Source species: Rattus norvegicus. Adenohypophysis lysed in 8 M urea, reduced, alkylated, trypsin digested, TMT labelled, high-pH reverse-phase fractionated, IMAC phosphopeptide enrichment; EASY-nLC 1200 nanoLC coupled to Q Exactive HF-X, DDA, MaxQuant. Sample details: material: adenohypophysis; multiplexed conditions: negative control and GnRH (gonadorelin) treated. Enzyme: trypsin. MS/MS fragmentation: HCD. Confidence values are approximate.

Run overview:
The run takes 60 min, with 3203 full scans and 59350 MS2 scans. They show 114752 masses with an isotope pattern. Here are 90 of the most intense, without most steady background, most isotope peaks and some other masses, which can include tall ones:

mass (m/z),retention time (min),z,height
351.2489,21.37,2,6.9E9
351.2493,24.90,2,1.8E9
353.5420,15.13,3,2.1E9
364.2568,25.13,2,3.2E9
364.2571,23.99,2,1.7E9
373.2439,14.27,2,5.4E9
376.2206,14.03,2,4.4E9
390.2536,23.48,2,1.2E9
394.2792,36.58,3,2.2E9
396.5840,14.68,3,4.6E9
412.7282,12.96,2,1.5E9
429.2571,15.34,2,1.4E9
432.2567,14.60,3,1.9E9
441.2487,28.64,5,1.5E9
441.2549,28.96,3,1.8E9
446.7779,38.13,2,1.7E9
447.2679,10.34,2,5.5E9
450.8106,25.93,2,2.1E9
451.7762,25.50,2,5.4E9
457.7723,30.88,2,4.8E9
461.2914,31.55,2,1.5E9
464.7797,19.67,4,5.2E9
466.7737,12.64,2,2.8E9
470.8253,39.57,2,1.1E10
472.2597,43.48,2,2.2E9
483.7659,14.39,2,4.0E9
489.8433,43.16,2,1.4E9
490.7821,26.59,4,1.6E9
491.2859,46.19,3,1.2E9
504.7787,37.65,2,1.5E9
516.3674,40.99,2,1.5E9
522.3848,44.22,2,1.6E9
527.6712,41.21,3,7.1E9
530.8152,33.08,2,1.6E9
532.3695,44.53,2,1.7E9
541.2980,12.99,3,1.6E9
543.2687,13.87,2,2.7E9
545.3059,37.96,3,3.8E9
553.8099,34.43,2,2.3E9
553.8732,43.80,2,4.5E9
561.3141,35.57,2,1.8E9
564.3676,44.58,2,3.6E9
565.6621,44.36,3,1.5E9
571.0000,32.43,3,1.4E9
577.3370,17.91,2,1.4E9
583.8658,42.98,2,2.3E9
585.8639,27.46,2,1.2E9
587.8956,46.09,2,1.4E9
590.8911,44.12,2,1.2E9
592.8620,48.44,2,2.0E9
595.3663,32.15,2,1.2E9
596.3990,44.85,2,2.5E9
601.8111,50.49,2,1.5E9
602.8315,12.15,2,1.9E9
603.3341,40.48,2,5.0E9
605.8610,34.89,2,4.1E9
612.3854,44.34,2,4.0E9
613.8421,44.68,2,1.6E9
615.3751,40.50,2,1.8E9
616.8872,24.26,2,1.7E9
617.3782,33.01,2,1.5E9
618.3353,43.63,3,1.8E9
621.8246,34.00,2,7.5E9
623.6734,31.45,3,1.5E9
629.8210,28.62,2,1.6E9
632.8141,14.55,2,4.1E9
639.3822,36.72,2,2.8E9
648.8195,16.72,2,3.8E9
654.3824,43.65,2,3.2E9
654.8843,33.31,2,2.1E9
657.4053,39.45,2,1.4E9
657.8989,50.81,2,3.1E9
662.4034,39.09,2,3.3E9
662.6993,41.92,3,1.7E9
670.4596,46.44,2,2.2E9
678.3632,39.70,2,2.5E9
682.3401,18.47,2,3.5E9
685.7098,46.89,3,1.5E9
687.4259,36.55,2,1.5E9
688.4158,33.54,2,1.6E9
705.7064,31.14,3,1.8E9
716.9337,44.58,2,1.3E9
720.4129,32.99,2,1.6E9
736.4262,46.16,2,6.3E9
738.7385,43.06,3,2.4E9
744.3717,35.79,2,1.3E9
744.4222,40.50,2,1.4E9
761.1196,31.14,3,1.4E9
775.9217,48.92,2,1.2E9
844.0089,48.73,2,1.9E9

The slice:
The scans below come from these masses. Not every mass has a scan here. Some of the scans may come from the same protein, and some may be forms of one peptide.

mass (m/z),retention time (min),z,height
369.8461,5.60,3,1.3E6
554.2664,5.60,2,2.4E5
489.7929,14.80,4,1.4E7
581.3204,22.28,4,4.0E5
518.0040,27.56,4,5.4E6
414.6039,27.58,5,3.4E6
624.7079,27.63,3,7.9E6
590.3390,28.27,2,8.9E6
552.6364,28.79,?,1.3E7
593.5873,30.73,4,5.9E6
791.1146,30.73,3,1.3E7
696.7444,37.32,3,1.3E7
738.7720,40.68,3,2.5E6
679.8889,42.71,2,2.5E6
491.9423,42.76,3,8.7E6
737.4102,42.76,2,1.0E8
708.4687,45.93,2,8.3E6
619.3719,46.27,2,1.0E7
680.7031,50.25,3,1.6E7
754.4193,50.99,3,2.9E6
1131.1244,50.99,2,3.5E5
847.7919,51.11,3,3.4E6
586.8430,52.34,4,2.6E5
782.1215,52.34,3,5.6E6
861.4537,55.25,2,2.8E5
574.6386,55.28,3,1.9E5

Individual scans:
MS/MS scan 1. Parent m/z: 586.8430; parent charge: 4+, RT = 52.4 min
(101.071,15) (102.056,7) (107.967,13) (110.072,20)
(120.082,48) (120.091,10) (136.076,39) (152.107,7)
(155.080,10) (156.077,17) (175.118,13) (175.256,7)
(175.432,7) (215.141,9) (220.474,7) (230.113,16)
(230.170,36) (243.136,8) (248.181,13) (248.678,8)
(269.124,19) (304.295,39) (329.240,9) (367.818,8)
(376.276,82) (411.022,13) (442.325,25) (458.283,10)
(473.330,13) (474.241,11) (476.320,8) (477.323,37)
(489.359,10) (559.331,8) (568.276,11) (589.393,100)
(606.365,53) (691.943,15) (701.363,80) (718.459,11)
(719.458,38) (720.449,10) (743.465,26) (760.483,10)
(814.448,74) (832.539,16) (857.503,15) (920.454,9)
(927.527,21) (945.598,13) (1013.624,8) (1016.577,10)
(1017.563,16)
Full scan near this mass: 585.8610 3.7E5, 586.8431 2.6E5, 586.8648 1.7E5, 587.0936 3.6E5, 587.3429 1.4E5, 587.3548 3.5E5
Shortlist: {"[TMT6plex]-EVENLILENTQLLETK[TMT6plex]": "99%"}
Source protein: C-Jun-amino-terminal kinase-interacting protein 4 (Spag9, A0A0G2K6E8)
Fragment ions: imm Q 101.071; imm E 102.056; intact tag 230.170; y1 376.276; b2 458.283; y2 477.323; a3 559.331; y3 606.365; b4 701.363; y4 719.458; b5 814.448; y5 832.539; b6 927.527

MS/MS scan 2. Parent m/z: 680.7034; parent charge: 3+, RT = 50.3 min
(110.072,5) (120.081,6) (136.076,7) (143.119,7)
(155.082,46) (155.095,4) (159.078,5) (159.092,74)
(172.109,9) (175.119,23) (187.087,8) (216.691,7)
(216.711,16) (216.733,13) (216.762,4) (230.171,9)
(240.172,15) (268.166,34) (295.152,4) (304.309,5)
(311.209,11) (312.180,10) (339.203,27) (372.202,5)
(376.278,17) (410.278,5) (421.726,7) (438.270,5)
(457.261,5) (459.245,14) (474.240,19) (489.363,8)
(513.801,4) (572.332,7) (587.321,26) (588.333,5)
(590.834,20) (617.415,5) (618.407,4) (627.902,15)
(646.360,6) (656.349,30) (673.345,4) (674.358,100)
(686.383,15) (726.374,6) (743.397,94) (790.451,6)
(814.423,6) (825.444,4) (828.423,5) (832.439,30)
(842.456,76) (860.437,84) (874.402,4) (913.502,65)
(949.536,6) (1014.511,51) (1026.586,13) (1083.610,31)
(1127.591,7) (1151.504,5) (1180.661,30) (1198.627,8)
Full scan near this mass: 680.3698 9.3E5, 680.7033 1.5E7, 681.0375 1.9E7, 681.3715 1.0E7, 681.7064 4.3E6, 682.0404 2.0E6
Shortlist: {"[TMT6plex]-EDLSWPGLAVGNLFHR": "99%"}
Source protein: Renin receptor (Atp6ap2, Q6AXS4)
Fragment ions: imm H 110.072; imm F 120.081; int(PG) 155.082; imm W 159.092; y1 175.119; intact tag 230.171; int(PGL) 268.166; y2-NH3 295.152; y2 312.180; int(PGLA) 339.203; y6^2 372.202; int(PGLAV) 438.270; y3 459.245; b2 474.240; y9^2 513.801; y4 572.332; b3 587.321; y11^2 590.834; a4 646.360; b4-H2O 656.349; b4 674.358; y6-NH3 726.374; y6 743.397; y7-NH3 825.444; y15-H2O^2 832.439; b5 860.437; y8 913.502; b7 1014.511; y9 1026.586; y10 1083.610; b8 1127.591; y11 1180.661; b9 1198.627

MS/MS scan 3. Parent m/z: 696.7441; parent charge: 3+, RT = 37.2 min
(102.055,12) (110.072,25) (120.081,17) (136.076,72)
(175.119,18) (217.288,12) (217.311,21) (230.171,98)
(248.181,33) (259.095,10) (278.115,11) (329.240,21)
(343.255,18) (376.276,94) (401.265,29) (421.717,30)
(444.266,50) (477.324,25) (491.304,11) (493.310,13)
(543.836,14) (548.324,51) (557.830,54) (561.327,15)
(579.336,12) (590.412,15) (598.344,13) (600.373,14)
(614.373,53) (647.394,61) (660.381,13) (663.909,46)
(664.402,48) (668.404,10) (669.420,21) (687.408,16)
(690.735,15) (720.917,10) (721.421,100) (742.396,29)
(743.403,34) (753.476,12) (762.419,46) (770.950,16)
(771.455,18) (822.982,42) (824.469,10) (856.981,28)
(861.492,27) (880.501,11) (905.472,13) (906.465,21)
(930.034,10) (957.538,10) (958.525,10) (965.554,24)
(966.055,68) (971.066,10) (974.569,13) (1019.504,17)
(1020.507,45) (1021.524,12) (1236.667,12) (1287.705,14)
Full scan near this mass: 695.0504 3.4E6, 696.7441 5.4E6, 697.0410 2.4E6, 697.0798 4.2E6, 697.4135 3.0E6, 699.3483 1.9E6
Shortlist: {"[TMT6plex]-VDK[TMT6plex]PSEIVDVGDK[TMT6plex]": "99%"}
Source protein: Zinc finger CCHC domain-containing protein 17 (Zcchc17, A6ISP0)
Fragment ions: imm E 102.055; intact tag 230.171; b1 329.240; y1 376.276; b3^2 401.265; b2 444.266; y2 491.304; b5^2 493.310; y3 548.324; b6^2 557.830; b7^2 614.373; y4 647.394; b8^2 663.909; precursor-H2O^3 690.735; b9^2 721.421; y5 762.419; b10^2 770.950; b10^2 isotope 771.455; y11^2 822.982; b12^2 856.981; y6 861.492; y12^2 880.501; y7-NH3 957.538; y7 974.569; y10 1287.705

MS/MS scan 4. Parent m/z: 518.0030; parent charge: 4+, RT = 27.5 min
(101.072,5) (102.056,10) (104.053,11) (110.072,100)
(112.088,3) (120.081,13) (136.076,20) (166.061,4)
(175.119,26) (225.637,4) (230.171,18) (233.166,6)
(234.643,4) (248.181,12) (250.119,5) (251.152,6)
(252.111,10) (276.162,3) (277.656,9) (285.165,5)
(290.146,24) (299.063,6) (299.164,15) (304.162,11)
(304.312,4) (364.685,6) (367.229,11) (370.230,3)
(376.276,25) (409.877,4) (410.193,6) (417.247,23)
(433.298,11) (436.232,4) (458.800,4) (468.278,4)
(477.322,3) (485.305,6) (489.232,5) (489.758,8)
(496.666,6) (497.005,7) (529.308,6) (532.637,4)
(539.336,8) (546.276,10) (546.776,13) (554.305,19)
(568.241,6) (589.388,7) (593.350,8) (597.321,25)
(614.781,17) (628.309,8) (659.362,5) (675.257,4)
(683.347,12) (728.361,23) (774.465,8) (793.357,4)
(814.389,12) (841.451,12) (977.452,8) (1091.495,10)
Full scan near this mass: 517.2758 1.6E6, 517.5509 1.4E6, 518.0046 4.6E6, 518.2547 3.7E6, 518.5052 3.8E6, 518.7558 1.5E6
Shortlist: {"[TMT6plex]-HTEMIHNYMEHLER": "99%"}
Source protein: C-Jun-amino-terminal kinase-interacting protein 4 (Spag9, A0A0G2K6E8)
Fragment ions: imm E 102.056; imm M 104.053; imm H 110.072; imm R-NH3 112.088; imm Y 136.076; y1 175.119; b2-H2O^2 225.637; intact tag 230.171; b2^2 234.643; int(IH) 251.152; int(HN) 252.111; y4^2 277.656; b3^2 299.164; y2 304.162; b4^2 364.685; b1 367.229; y9^3 410.193; y3 417.247; b2 468.278; y7^2 489.232; b6^2 489.758; b7^2 546.776; y4 554.305; b3 597.321; y9^2 614.781; b8^2 628.309; y5 683.347; b4 728.361; y6 814.389; b5 841.451; y7 977.452; y8 1091.495

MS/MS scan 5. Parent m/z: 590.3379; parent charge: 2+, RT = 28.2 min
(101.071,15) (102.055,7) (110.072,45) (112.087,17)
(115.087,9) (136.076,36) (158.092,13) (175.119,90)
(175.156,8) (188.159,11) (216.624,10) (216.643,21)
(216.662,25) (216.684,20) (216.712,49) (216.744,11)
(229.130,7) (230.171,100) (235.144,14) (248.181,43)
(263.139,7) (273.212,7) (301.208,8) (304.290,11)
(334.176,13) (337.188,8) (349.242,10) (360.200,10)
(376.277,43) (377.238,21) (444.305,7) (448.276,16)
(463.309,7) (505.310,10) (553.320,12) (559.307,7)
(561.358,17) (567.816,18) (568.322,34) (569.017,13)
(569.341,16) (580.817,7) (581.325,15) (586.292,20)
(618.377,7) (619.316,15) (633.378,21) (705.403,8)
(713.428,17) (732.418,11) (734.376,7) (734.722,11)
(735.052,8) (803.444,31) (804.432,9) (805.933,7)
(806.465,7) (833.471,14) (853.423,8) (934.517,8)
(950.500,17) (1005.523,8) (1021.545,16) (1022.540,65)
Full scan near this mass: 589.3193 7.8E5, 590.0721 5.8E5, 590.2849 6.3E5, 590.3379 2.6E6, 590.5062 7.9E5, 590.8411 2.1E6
Shortlist: {"[TMT6plex]-FAIGSQTAR": "99%"}
Source protein: PEST proteolytic signal-containing nuclear protein (Pcnp, A6IQQ1)
Fragment ions: imm Q 101.071; imm R-NH3 112.087; y1-NH3 158.092; y1 175.119; y2-NH3 229.130; intact tag 230.171; a1 349.242; b1 377.238; b2 448.276; b3 561.358; precursor-H2O^2 581.325; b4 618.377; y6 619.316; y8 803.444; b6 833.471; b7 934.517

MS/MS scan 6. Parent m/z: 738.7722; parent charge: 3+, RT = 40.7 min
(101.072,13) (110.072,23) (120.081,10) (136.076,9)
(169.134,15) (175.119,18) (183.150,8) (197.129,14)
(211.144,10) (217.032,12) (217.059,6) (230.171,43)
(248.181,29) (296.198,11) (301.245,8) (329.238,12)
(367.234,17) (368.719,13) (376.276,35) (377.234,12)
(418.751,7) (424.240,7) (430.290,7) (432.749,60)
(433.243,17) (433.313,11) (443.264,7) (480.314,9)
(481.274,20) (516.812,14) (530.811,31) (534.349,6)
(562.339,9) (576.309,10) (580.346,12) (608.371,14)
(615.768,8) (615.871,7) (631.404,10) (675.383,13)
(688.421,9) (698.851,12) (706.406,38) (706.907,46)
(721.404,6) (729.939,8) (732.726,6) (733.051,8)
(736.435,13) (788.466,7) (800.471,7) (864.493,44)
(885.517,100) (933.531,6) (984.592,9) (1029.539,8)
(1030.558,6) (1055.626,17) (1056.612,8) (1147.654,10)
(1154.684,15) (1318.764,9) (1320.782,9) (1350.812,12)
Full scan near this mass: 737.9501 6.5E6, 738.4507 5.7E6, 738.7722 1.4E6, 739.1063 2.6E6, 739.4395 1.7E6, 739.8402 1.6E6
Shortlist: {"[TMT6plex]-HIQQQPVVAVPLVTSVNR": "99%"}
Source protein: Vacuolar protein sorting 13 homolog B (Vps13b, A0A8I6AM06)
Fragment ions: imm Q 101.072; imm H 110.072; int(PV-CO) 169.134; y1 175.119; int(PL-CO) 183.150; int(PV) 197.129; int(PL) 211.144; intact tag 230.171; int(PVV) 296.198; b1 367.234; b4^2 368.719; b5-NH3^2 424.240; b5^2 432.749; y8^2 443.264; b2 480.314; b6^2 481.274; b7^2 530.811; y5 576.309; b8^2 580.346; b3 608.371; b9^2 615.871; y6 675.383; b4 736.435; y7 788.466; b5 864.493; y8 885.517; y9 984.592; y10 1055.626; y11 1154.684; y13 1350.812

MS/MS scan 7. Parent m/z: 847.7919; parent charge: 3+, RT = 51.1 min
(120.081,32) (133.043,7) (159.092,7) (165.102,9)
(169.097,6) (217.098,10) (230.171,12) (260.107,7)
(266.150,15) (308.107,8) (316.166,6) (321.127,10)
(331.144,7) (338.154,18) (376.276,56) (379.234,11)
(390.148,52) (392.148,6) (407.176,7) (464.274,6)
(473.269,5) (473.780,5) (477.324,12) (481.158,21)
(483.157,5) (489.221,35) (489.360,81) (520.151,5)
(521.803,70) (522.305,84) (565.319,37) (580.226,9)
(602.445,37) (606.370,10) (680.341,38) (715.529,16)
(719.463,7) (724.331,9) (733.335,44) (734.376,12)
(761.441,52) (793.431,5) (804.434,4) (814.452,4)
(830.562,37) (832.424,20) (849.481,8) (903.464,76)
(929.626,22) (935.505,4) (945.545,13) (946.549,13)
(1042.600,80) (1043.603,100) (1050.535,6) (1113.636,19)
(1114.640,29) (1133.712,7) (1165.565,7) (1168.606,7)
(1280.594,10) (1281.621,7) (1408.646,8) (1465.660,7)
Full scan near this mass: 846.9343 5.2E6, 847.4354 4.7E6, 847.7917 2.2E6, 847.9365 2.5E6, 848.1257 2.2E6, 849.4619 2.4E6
Shortlist: {"[TMT6plex]-AYTPVSSDDDQGFVDLIIK[TMT6plex]": "99%"}
Source protein: NADH-cytochrome b5 reductase 2 (Cyb5r2, Q6AY12)
Fragment ions: imm F 120.081; intact tag 230.171; y1 376.276; b2 464.274; y2 489.360; b3 565.319; y3 602.445; y4 715.529; b5 761.441; y5 830.562; y6 929.626; b7 935.505; b8 1050.535; y8 1133.712; b9 1165.565; b10 1280.594; b11 1408.646; b12 1465.660

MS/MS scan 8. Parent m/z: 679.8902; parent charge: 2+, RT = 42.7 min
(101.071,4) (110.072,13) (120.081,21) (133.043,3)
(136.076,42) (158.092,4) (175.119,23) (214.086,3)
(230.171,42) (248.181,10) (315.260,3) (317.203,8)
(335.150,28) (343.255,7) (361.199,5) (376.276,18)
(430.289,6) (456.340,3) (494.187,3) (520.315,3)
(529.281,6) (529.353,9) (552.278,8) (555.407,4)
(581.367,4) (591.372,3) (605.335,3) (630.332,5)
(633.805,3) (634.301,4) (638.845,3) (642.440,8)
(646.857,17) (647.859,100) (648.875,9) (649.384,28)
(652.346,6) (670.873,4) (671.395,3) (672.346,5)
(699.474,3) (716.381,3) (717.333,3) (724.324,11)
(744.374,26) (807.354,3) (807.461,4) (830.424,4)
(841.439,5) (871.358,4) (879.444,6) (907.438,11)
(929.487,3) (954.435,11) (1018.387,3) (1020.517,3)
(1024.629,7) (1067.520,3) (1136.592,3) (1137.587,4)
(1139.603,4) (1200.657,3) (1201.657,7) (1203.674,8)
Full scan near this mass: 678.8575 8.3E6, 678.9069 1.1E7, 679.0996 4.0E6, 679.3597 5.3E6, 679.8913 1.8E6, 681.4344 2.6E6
Shortlist: {"[TMT6plex]-SLVIGPLDC[Carbamidomethyl]R": "99%"}
Source protein: Vacuolar protein sorting 13 homolog B (Vps13b, A0A8I6AM06)
Fragment ions: imm C(cam) 133.043; y1-NH3 158.092; y1 175.119; intact tag 230.171; b1 317.203; y2 335.150; b2 430.289; b3 529.353; b4 642.440; precursor-H2O^2 670.873; y6 717.333; y7 830.424; y8 929.487; b8 1024.629

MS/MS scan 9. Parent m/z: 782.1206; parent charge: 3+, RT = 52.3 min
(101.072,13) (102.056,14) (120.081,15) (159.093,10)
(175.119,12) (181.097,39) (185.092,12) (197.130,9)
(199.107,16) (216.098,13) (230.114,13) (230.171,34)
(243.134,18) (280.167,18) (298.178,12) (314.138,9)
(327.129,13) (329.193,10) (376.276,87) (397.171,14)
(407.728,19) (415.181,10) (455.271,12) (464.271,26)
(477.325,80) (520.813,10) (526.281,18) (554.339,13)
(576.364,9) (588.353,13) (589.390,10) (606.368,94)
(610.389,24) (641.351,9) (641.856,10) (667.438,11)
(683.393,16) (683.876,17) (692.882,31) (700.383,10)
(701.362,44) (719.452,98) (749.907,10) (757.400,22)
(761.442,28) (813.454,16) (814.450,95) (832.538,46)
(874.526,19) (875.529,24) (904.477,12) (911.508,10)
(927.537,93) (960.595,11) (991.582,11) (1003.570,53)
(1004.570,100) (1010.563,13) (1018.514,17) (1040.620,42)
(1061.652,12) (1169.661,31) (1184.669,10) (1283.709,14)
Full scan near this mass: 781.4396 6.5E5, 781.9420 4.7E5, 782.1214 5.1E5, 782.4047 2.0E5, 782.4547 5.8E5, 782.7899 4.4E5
Same neutral mass as scan 1, at another charge and at about the same time. The peaks in common include that scan's b4, b5, b6, y1, y2, y3, y4 and y5.
Shortlist: {"[TMT6plex]-EVENLILENTQLLETK[TMT6plex]": "99%"}
Source protein: C-Jun-amino-terminal kinase-interacting protein 4 (Spag9, A0A0G2K6E8)
Fragment ions: imm Q 101.072; imm E 102.056; int(NT) 216.098; int(TQ) 230.114; intact tag 230.171; int(LE) 243.134; y1 376.276; y2 477.325; y8^2 588.353; y3 606.368; b4 701.362; y4 719.452; b5 814.450; y5 832.538; b6 927.537; y6 960.595; b7 1040.620; y7 1061.652; b8 1169.661; b9 1283.709

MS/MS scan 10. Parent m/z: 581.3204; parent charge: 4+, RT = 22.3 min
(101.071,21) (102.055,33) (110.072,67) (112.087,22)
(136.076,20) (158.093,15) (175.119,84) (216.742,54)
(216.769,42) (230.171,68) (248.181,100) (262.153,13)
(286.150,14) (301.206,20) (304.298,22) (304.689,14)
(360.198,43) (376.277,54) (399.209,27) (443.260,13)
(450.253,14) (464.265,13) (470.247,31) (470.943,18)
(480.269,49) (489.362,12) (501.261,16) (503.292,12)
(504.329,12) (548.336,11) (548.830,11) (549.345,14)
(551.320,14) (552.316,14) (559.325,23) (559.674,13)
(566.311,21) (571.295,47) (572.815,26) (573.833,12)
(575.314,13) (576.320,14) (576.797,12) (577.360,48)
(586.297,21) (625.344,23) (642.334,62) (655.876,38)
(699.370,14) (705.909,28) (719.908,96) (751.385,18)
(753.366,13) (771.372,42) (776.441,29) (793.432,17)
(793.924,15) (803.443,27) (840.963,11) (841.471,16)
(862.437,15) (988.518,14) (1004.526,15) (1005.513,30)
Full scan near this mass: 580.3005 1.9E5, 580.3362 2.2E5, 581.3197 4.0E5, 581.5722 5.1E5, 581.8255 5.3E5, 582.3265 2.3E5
Shortlist: {"TK[TMT6plex]LHQLSGSEQLEATAHSR": "90%"}
Source protein: C-Jun-amino-terminal kinase-interacting protein 4 (Spag9, A0A0G2K6E8)
Fragment ions: imm Q 101.071; imm E 102.055; imm H 110.072; imm R-NH3 112.087; y1-NH3 158.093; y1 175.119; intact tag 230.171; y2 262.153; y5^2 286.150; y3 399.209; y4 470.247; b11^3 480.269; y5 571.295; y6 642.334; b10^2 655.876; b11^2 719.908; y7-H2O 753.366; y7 771.372; b12^2 776.441; b13^2 840.963; b13^2 isotope 841.471

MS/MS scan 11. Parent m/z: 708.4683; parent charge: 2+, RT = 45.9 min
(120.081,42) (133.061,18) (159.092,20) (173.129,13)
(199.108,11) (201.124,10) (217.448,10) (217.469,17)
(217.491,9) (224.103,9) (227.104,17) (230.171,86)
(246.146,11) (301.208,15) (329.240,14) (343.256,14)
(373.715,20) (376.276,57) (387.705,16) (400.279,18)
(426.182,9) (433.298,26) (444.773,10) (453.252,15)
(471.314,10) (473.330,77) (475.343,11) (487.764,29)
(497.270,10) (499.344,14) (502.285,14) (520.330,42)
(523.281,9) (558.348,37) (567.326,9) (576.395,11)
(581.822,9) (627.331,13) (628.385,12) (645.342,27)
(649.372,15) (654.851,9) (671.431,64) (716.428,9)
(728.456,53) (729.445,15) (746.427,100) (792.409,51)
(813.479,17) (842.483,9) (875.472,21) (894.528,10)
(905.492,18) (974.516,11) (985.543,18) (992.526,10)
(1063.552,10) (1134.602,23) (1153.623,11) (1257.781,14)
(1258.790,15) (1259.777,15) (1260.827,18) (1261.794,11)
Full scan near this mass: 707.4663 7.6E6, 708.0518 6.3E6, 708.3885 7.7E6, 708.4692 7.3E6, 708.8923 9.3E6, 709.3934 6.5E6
Shortlist: {"[TMT6plex]-AVVELVTVK[TMT6plex]": "85%"}
Source protein: Renin receptor (Atp6ap2, Q6AXS4)
Fragment ions: intact tag 230.171; b1 301.208; y1 376.276; b2 400.279; y2 475.343; b3 499.344; y3 576.395; b4 628.385

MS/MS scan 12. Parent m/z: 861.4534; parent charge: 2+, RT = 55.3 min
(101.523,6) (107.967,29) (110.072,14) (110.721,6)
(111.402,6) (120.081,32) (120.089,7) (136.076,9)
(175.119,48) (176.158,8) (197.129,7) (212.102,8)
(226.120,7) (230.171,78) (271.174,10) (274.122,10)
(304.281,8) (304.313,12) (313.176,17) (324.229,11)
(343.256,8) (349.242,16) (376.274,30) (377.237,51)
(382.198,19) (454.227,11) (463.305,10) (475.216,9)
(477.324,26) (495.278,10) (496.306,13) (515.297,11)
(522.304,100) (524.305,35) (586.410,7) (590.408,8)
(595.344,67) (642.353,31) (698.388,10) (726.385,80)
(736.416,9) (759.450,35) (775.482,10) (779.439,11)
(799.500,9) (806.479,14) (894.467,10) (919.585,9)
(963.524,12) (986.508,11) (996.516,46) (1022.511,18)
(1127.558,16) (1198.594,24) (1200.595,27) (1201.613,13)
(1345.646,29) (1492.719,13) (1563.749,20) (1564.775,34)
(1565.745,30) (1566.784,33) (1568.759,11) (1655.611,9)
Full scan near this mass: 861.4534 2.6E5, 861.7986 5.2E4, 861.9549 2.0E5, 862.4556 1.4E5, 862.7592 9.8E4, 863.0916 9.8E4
Shortlist: {"[TMT6plex]-FFAMPYVDSFIR": "99%"}
Source protein: Large ribosomal subunit protein uL29m (Mrpl47, F7EW23)
Fragment ions: imm F 120.081; imm Y 136.076; y1 175.119; intact tag 230.171; y2-NH3 271.174; a1 349.242; b1 377.237; int(PYVD) 475.216; a2 496.306; y4 522.304; b2 524.305; b3 595.344; a4 698.388; b4 726.385; b6 986.508; y8 996.516; y9 1127.558; y10 1198.594; b8 1200.595; y11 1345.646

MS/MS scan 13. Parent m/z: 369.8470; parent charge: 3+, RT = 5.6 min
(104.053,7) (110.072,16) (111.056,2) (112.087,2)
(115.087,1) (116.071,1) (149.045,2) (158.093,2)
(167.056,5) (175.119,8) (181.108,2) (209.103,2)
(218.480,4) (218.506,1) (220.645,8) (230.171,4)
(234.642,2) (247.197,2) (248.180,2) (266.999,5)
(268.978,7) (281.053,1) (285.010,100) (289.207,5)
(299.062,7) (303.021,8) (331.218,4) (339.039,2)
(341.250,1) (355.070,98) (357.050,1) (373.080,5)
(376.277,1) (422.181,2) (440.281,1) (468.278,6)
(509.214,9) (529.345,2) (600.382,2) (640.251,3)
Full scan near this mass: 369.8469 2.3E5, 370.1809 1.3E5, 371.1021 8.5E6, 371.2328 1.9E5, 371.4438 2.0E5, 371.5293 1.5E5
Shortlist: {"[TMT6plex]-THMSSC[Carbamidomethyl]R": "98%"}
Source protein: Zinc finger CCHC domain-containing protein 17 (Zcchc17, A6ISP0)
Fragment ions: imm M 104.053; imm H 110.072; imm R-NH3 112.087; y1-NH3 158.093; y1 175.119; intact tag 230.171; b2^2 234.642; b1 331.218; y3 422.181; a2 440.281; b2 468.278; y4 509.214; y5 640.251

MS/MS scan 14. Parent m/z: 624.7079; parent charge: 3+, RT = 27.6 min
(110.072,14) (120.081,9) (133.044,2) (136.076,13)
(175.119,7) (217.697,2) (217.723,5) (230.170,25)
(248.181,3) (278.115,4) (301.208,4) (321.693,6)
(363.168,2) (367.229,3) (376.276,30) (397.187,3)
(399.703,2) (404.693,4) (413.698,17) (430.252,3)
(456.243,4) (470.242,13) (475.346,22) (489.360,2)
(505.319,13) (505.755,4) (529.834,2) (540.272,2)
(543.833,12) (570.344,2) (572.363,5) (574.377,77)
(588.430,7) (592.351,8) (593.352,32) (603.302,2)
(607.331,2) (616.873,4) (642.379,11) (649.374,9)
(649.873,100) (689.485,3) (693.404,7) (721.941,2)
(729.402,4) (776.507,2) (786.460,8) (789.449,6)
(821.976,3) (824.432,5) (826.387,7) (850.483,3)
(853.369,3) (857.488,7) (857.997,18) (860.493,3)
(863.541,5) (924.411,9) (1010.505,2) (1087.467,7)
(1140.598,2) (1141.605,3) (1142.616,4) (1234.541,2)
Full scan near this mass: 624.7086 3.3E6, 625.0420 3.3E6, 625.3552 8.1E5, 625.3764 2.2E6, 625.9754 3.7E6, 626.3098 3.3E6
Shortlist: {"[TMT6plex]-AEGLEK[TMT6plex]PDPTK[TMT6plex]": "99%"}
Source protein: Zinc finger CCHC domain-containing protein 17 (Zcchc17, A6ISP0)
Fragment ions: intact tag 230.170; b1 301.208; y1 376.276; b2 430.252; b6^2 543.833; int(K[TMT6plex]PD) 570.344; y6^2 572.363; y3 574.377; b8^2 649.873; y9^2 721.941; b5 729.402; y5 786.460

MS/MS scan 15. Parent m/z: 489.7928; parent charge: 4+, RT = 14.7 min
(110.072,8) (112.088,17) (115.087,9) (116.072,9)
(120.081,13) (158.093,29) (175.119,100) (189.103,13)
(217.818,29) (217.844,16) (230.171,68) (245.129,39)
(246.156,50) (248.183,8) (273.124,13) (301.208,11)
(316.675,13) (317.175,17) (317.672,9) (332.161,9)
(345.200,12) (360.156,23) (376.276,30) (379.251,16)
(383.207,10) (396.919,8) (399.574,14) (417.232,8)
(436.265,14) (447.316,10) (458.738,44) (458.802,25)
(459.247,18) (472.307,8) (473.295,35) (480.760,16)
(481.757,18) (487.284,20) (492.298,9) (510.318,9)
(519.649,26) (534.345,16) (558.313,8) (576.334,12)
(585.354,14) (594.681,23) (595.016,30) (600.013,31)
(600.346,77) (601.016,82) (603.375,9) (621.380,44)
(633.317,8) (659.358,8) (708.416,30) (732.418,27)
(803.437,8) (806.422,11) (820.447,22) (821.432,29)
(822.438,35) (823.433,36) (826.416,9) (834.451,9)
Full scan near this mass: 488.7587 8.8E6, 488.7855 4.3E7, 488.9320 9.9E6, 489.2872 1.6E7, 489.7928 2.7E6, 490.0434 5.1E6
Shortlist: {"[TMT6plex]-AGEEK[TMT6plex]PEK[TMT6plex]PQR": "85%"}
Source protein: PEST proteolytic signal-containing nuclear protein (Pcnp, A6IQQ1)
Fragment ions: imm R-NH3 112.088; y1-NH3 158.093; y1 175.119; intact tag 230.171; b1 301.208; y4^2 379.251; y3-NH3 383.207; b5^2 487.284; y6^2 492.298; b8^3 519.649; b10^3 594.681; b10^3 isotope 595.016; b7^2 600.346

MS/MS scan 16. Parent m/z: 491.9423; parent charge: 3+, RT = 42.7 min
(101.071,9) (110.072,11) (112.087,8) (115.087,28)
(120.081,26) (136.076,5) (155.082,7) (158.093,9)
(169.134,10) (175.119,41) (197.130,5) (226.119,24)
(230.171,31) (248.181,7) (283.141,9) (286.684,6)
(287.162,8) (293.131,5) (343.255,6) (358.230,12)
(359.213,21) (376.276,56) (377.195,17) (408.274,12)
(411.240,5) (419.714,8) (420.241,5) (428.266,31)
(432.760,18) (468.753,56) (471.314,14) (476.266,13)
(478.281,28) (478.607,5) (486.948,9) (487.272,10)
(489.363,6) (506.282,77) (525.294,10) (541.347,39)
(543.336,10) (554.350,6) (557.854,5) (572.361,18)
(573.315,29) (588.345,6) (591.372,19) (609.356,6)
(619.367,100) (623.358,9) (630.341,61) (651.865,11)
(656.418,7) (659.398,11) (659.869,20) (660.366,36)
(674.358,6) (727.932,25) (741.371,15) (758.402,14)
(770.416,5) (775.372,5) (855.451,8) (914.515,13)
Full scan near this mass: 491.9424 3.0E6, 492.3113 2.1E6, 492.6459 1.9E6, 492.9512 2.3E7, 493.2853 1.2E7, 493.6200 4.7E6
Shortlist: {"[TMT6plex]-EFLPQGPVAMR": "99%"}
Source protein: Methylglutaconyl-CoA hydratase, mitochondrial (Auh, F1LU71)
Fragment ions: imm Q 101.071; imm R-NH3 112.087; imm F 120.081; int(GP) 155.082; y1-NH3 158.093; int(PV-CO) 169.134; y1 175.119; int(PV) 197.130; int(PQ) 226.119; intact tag 230.171; int(PQG) 283.141; y5^2 287.162; b1 359.213; y3 377.195; y8-NH3^2 419.714; y4 476.266; a2 478.281; b2 506.282; y5 573.315; a3 591.372; b3 619.367; y6 630.341; y7-NH3 741.371; y7 758.402; y8 855.451

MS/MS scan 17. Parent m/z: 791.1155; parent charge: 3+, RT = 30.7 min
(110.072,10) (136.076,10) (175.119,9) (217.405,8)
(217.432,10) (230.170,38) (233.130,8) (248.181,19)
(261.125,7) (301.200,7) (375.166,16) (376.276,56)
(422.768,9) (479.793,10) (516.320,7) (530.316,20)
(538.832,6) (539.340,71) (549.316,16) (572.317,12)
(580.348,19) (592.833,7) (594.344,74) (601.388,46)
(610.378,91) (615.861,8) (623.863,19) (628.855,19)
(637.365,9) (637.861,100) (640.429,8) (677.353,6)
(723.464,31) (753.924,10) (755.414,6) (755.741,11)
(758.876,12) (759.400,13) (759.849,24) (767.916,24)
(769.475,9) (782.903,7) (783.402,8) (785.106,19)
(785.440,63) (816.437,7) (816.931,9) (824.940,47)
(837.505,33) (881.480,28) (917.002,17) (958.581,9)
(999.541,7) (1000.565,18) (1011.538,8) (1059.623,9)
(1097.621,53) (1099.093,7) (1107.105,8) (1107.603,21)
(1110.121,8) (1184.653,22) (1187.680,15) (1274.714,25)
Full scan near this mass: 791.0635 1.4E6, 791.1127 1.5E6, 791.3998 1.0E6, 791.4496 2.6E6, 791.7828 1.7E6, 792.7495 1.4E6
Shortlist: {"[TMT6plex]-K[TMT6plex]QENTQSPYNLAYK[TMT6plex]": "99%"}
Source protein: Renin receptor (Atp6ap2, Q6AXS4)
Fragment ions: imm Y 136.076; intact tag 230.170; int(PY-CO) 233.130; int(PY) 261.125; int(PYN) 375.166; y1 376.276; b3^2 422.768; b4^2 479.793; b5^2 530.316; y2 539.340; y7^2 549.316; y8^2 592.833; b6^2 594.344; y3 610.378; b7-H2O^2 628.855; b7^2 637.861; y4 723.464; b9-NH3^2 759.400; b9^2 767.916; precursor-H2O^3 785.106; precursor-NH3^3 785.440; b10^2 824.940; y5 837.505; b11^2 881.480; b12^2 917.002; b4 958.581; y6 1000.565; b5 1059.623; y7 1097.621; y8 1184.653; b6 1187.680; b7 1274.714

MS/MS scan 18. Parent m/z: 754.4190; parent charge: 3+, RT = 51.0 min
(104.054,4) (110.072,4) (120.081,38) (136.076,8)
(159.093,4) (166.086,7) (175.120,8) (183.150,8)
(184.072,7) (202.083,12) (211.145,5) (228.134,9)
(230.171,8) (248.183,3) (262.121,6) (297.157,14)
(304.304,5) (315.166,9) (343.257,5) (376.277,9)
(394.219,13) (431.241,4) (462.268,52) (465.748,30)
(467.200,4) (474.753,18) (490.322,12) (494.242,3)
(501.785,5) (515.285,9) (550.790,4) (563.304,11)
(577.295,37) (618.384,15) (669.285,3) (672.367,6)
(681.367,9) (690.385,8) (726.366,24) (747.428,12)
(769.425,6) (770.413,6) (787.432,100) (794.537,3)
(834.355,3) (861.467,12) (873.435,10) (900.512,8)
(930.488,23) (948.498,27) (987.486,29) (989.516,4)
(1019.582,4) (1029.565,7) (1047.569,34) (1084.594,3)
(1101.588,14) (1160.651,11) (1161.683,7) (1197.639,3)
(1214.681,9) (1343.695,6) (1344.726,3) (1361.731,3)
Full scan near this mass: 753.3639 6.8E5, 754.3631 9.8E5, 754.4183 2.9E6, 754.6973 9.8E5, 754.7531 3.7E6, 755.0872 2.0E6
Shortlist: {"[TMT6plex]-LFQENSVLNSLPLN[Deamidated]SLSR": "99%"}
Source protein: Renin receptor (Atp6ap2, Q6AXS4)
Fragment ions: imm F 120.081; y1 175.120; int(LP-CO) 183.150; int(NS-H2O) 184.072; int(NS) 202.083; int(LP) 211.145; int(LN) 228.134; intact tag 230.171; int(LNS-H2O) 297.157; int(LNS) 315.166; b1 343.257; y7^2 394.219; y4 462.268; b2 490.322; y5 577.295; b3 618.384; y6-H2O 672.367; y6 690.385; b4 747.428; y7-H2O 769.425; y7-NH3 770.413; y7 787.432; b5 861.467; y8 900.512; b6-H2O 930.488; b6 948.498; b7-H2O 1029.565; b7 1047.569; y10 1101.588; b8 1160.651; y11-NH3 1197.639; y11 1214.681; b10 1361.731

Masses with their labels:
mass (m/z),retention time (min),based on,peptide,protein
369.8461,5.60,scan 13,[TMT6plex]-THMSSC[Carbamidomethyl]R,Zcchc17
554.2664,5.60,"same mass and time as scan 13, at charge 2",[TMT6plex]-THMSSC[Carbamidomethyl]R,Zcchc17
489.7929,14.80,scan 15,[TMT6plex]-AGEEK[TMT6plex]PEK[TMT6plex]PQR,Pcnp
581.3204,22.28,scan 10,TK[TMT6plex]LHQLSGSEQLEATAHSR,Spag9
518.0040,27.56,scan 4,[TMT6plex]-HTEMIHNYMEHLER,Spag9
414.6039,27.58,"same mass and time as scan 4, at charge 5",[TMT6plex]-HTEMIHNYMEHLER,Spag9
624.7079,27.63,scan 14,[TMT6plex]-AEGLEK[TMT6plex]PDPTK[TMT6plex],Zcchc17
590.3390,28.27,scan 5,[TMT6plex]-FAIGSQTAR,Pcnp
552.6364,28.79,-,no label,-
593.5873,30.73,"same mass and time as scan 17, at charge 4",[TMT6plex]-K[TMT6plex]QENTQSPYNLAYK[TMT6plex],Atp6ap2
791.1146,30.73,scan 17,[TMT6plex]-K[TMT6plex]QENTQSPYNLAYK[TMT6plex],Atp6ap2
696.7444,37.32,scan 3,[TMT6plex]-VDK[TMT6plex]PSEIVDVGDK[TMT6plex],Zcchc17
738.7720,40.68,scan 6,[TMT6plex]-HIQQQPVVAVPLVTSVNR,Vps13b
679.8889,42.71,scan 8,[TMT6plex]-SLVIGPLDC[Carbamidomethyl]R,Vps13b
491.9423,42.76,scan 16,[TMT6plex]-EFLPQGPVAMR,Auh
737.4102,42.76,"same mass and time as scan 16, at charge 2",[TMT6plex]-EFLPQGPVAMR,Auh
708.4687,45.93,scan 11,[TMT6plex]-AVVELVTVK[TMT6plex],Atp6ap2
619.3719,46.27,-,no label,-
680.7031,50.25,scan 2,[TMT6plex]-EDLSWPGLAVGNLFHR,Atp6ap2
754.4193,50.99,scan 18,[TMT6plex]-LFQENSVLNSLPLN[Deamidated]SLSR,Atp6ap2
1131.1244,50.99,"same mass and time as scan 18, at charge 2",[TMT6plex]-LFQENSVLNSLPLN[Deamidated]SLSR,Atp6ap2
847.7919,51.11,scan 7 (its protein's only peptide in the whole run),[TMT6plex]-AYTPVSSDDDQGFVDLIIK[TMT6plex],Cyb5r2 (rests on one peptide)
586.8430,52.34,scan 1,[TMT6plex]-EVENLILENTQLLETK[TMT6plex],Spag9
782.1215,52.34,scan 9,[TMT6plex]-EVENLILENTQLLETK[TMT6plex],Spag9
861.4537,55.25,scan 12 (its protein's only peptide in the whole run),[TMT6plex]-FFAMPYVDSFIR,Mrpl47 (rests on one peptide)
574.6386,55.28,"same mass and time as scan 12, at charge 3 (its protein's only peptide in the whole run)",[TMT6plex]-FFAMPYVDSFIR,Mrpl47 (rests on one peptide)

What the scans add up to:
- Scans 1, 4, 9 and 10: 3 peptides of C-Jun-amino-terminal kinase-interacting protein 4 (Spag9, A0A0G2K6E8). These scans cover residues 163-195 and 413-428 of its 1352 residues.
- Scans 2, 11, 17 and 18: 4 peptides of Renin receptor (Atp6ap2, Q6AXS4). These scans cover residues 57-72, 159-176, 260-268 and 285-298 of its 350 residues.
- Scans 3, 13 and 14: 3 peptides of Zinc finger CCHC domain-containing protein 17 (Zcchc17, A6ISP0). These scans cover residues 47-66 and 170-180 of its 241 residues.
- Scans 5 and 15: 2 peptides of PEST proteolytic signal-containing nuclear protein (Pcnp, A6IQQ1). These scans cover residues 6-16 and 73-81 of its 178 residues.
- Scans 6 and 8: 2 peptides of Vacuolar protein sorting 13 homolog B (Vps13b, A0A8I6AM06). These scans cover residues 575-584 and 871-888 of its 3892 residues.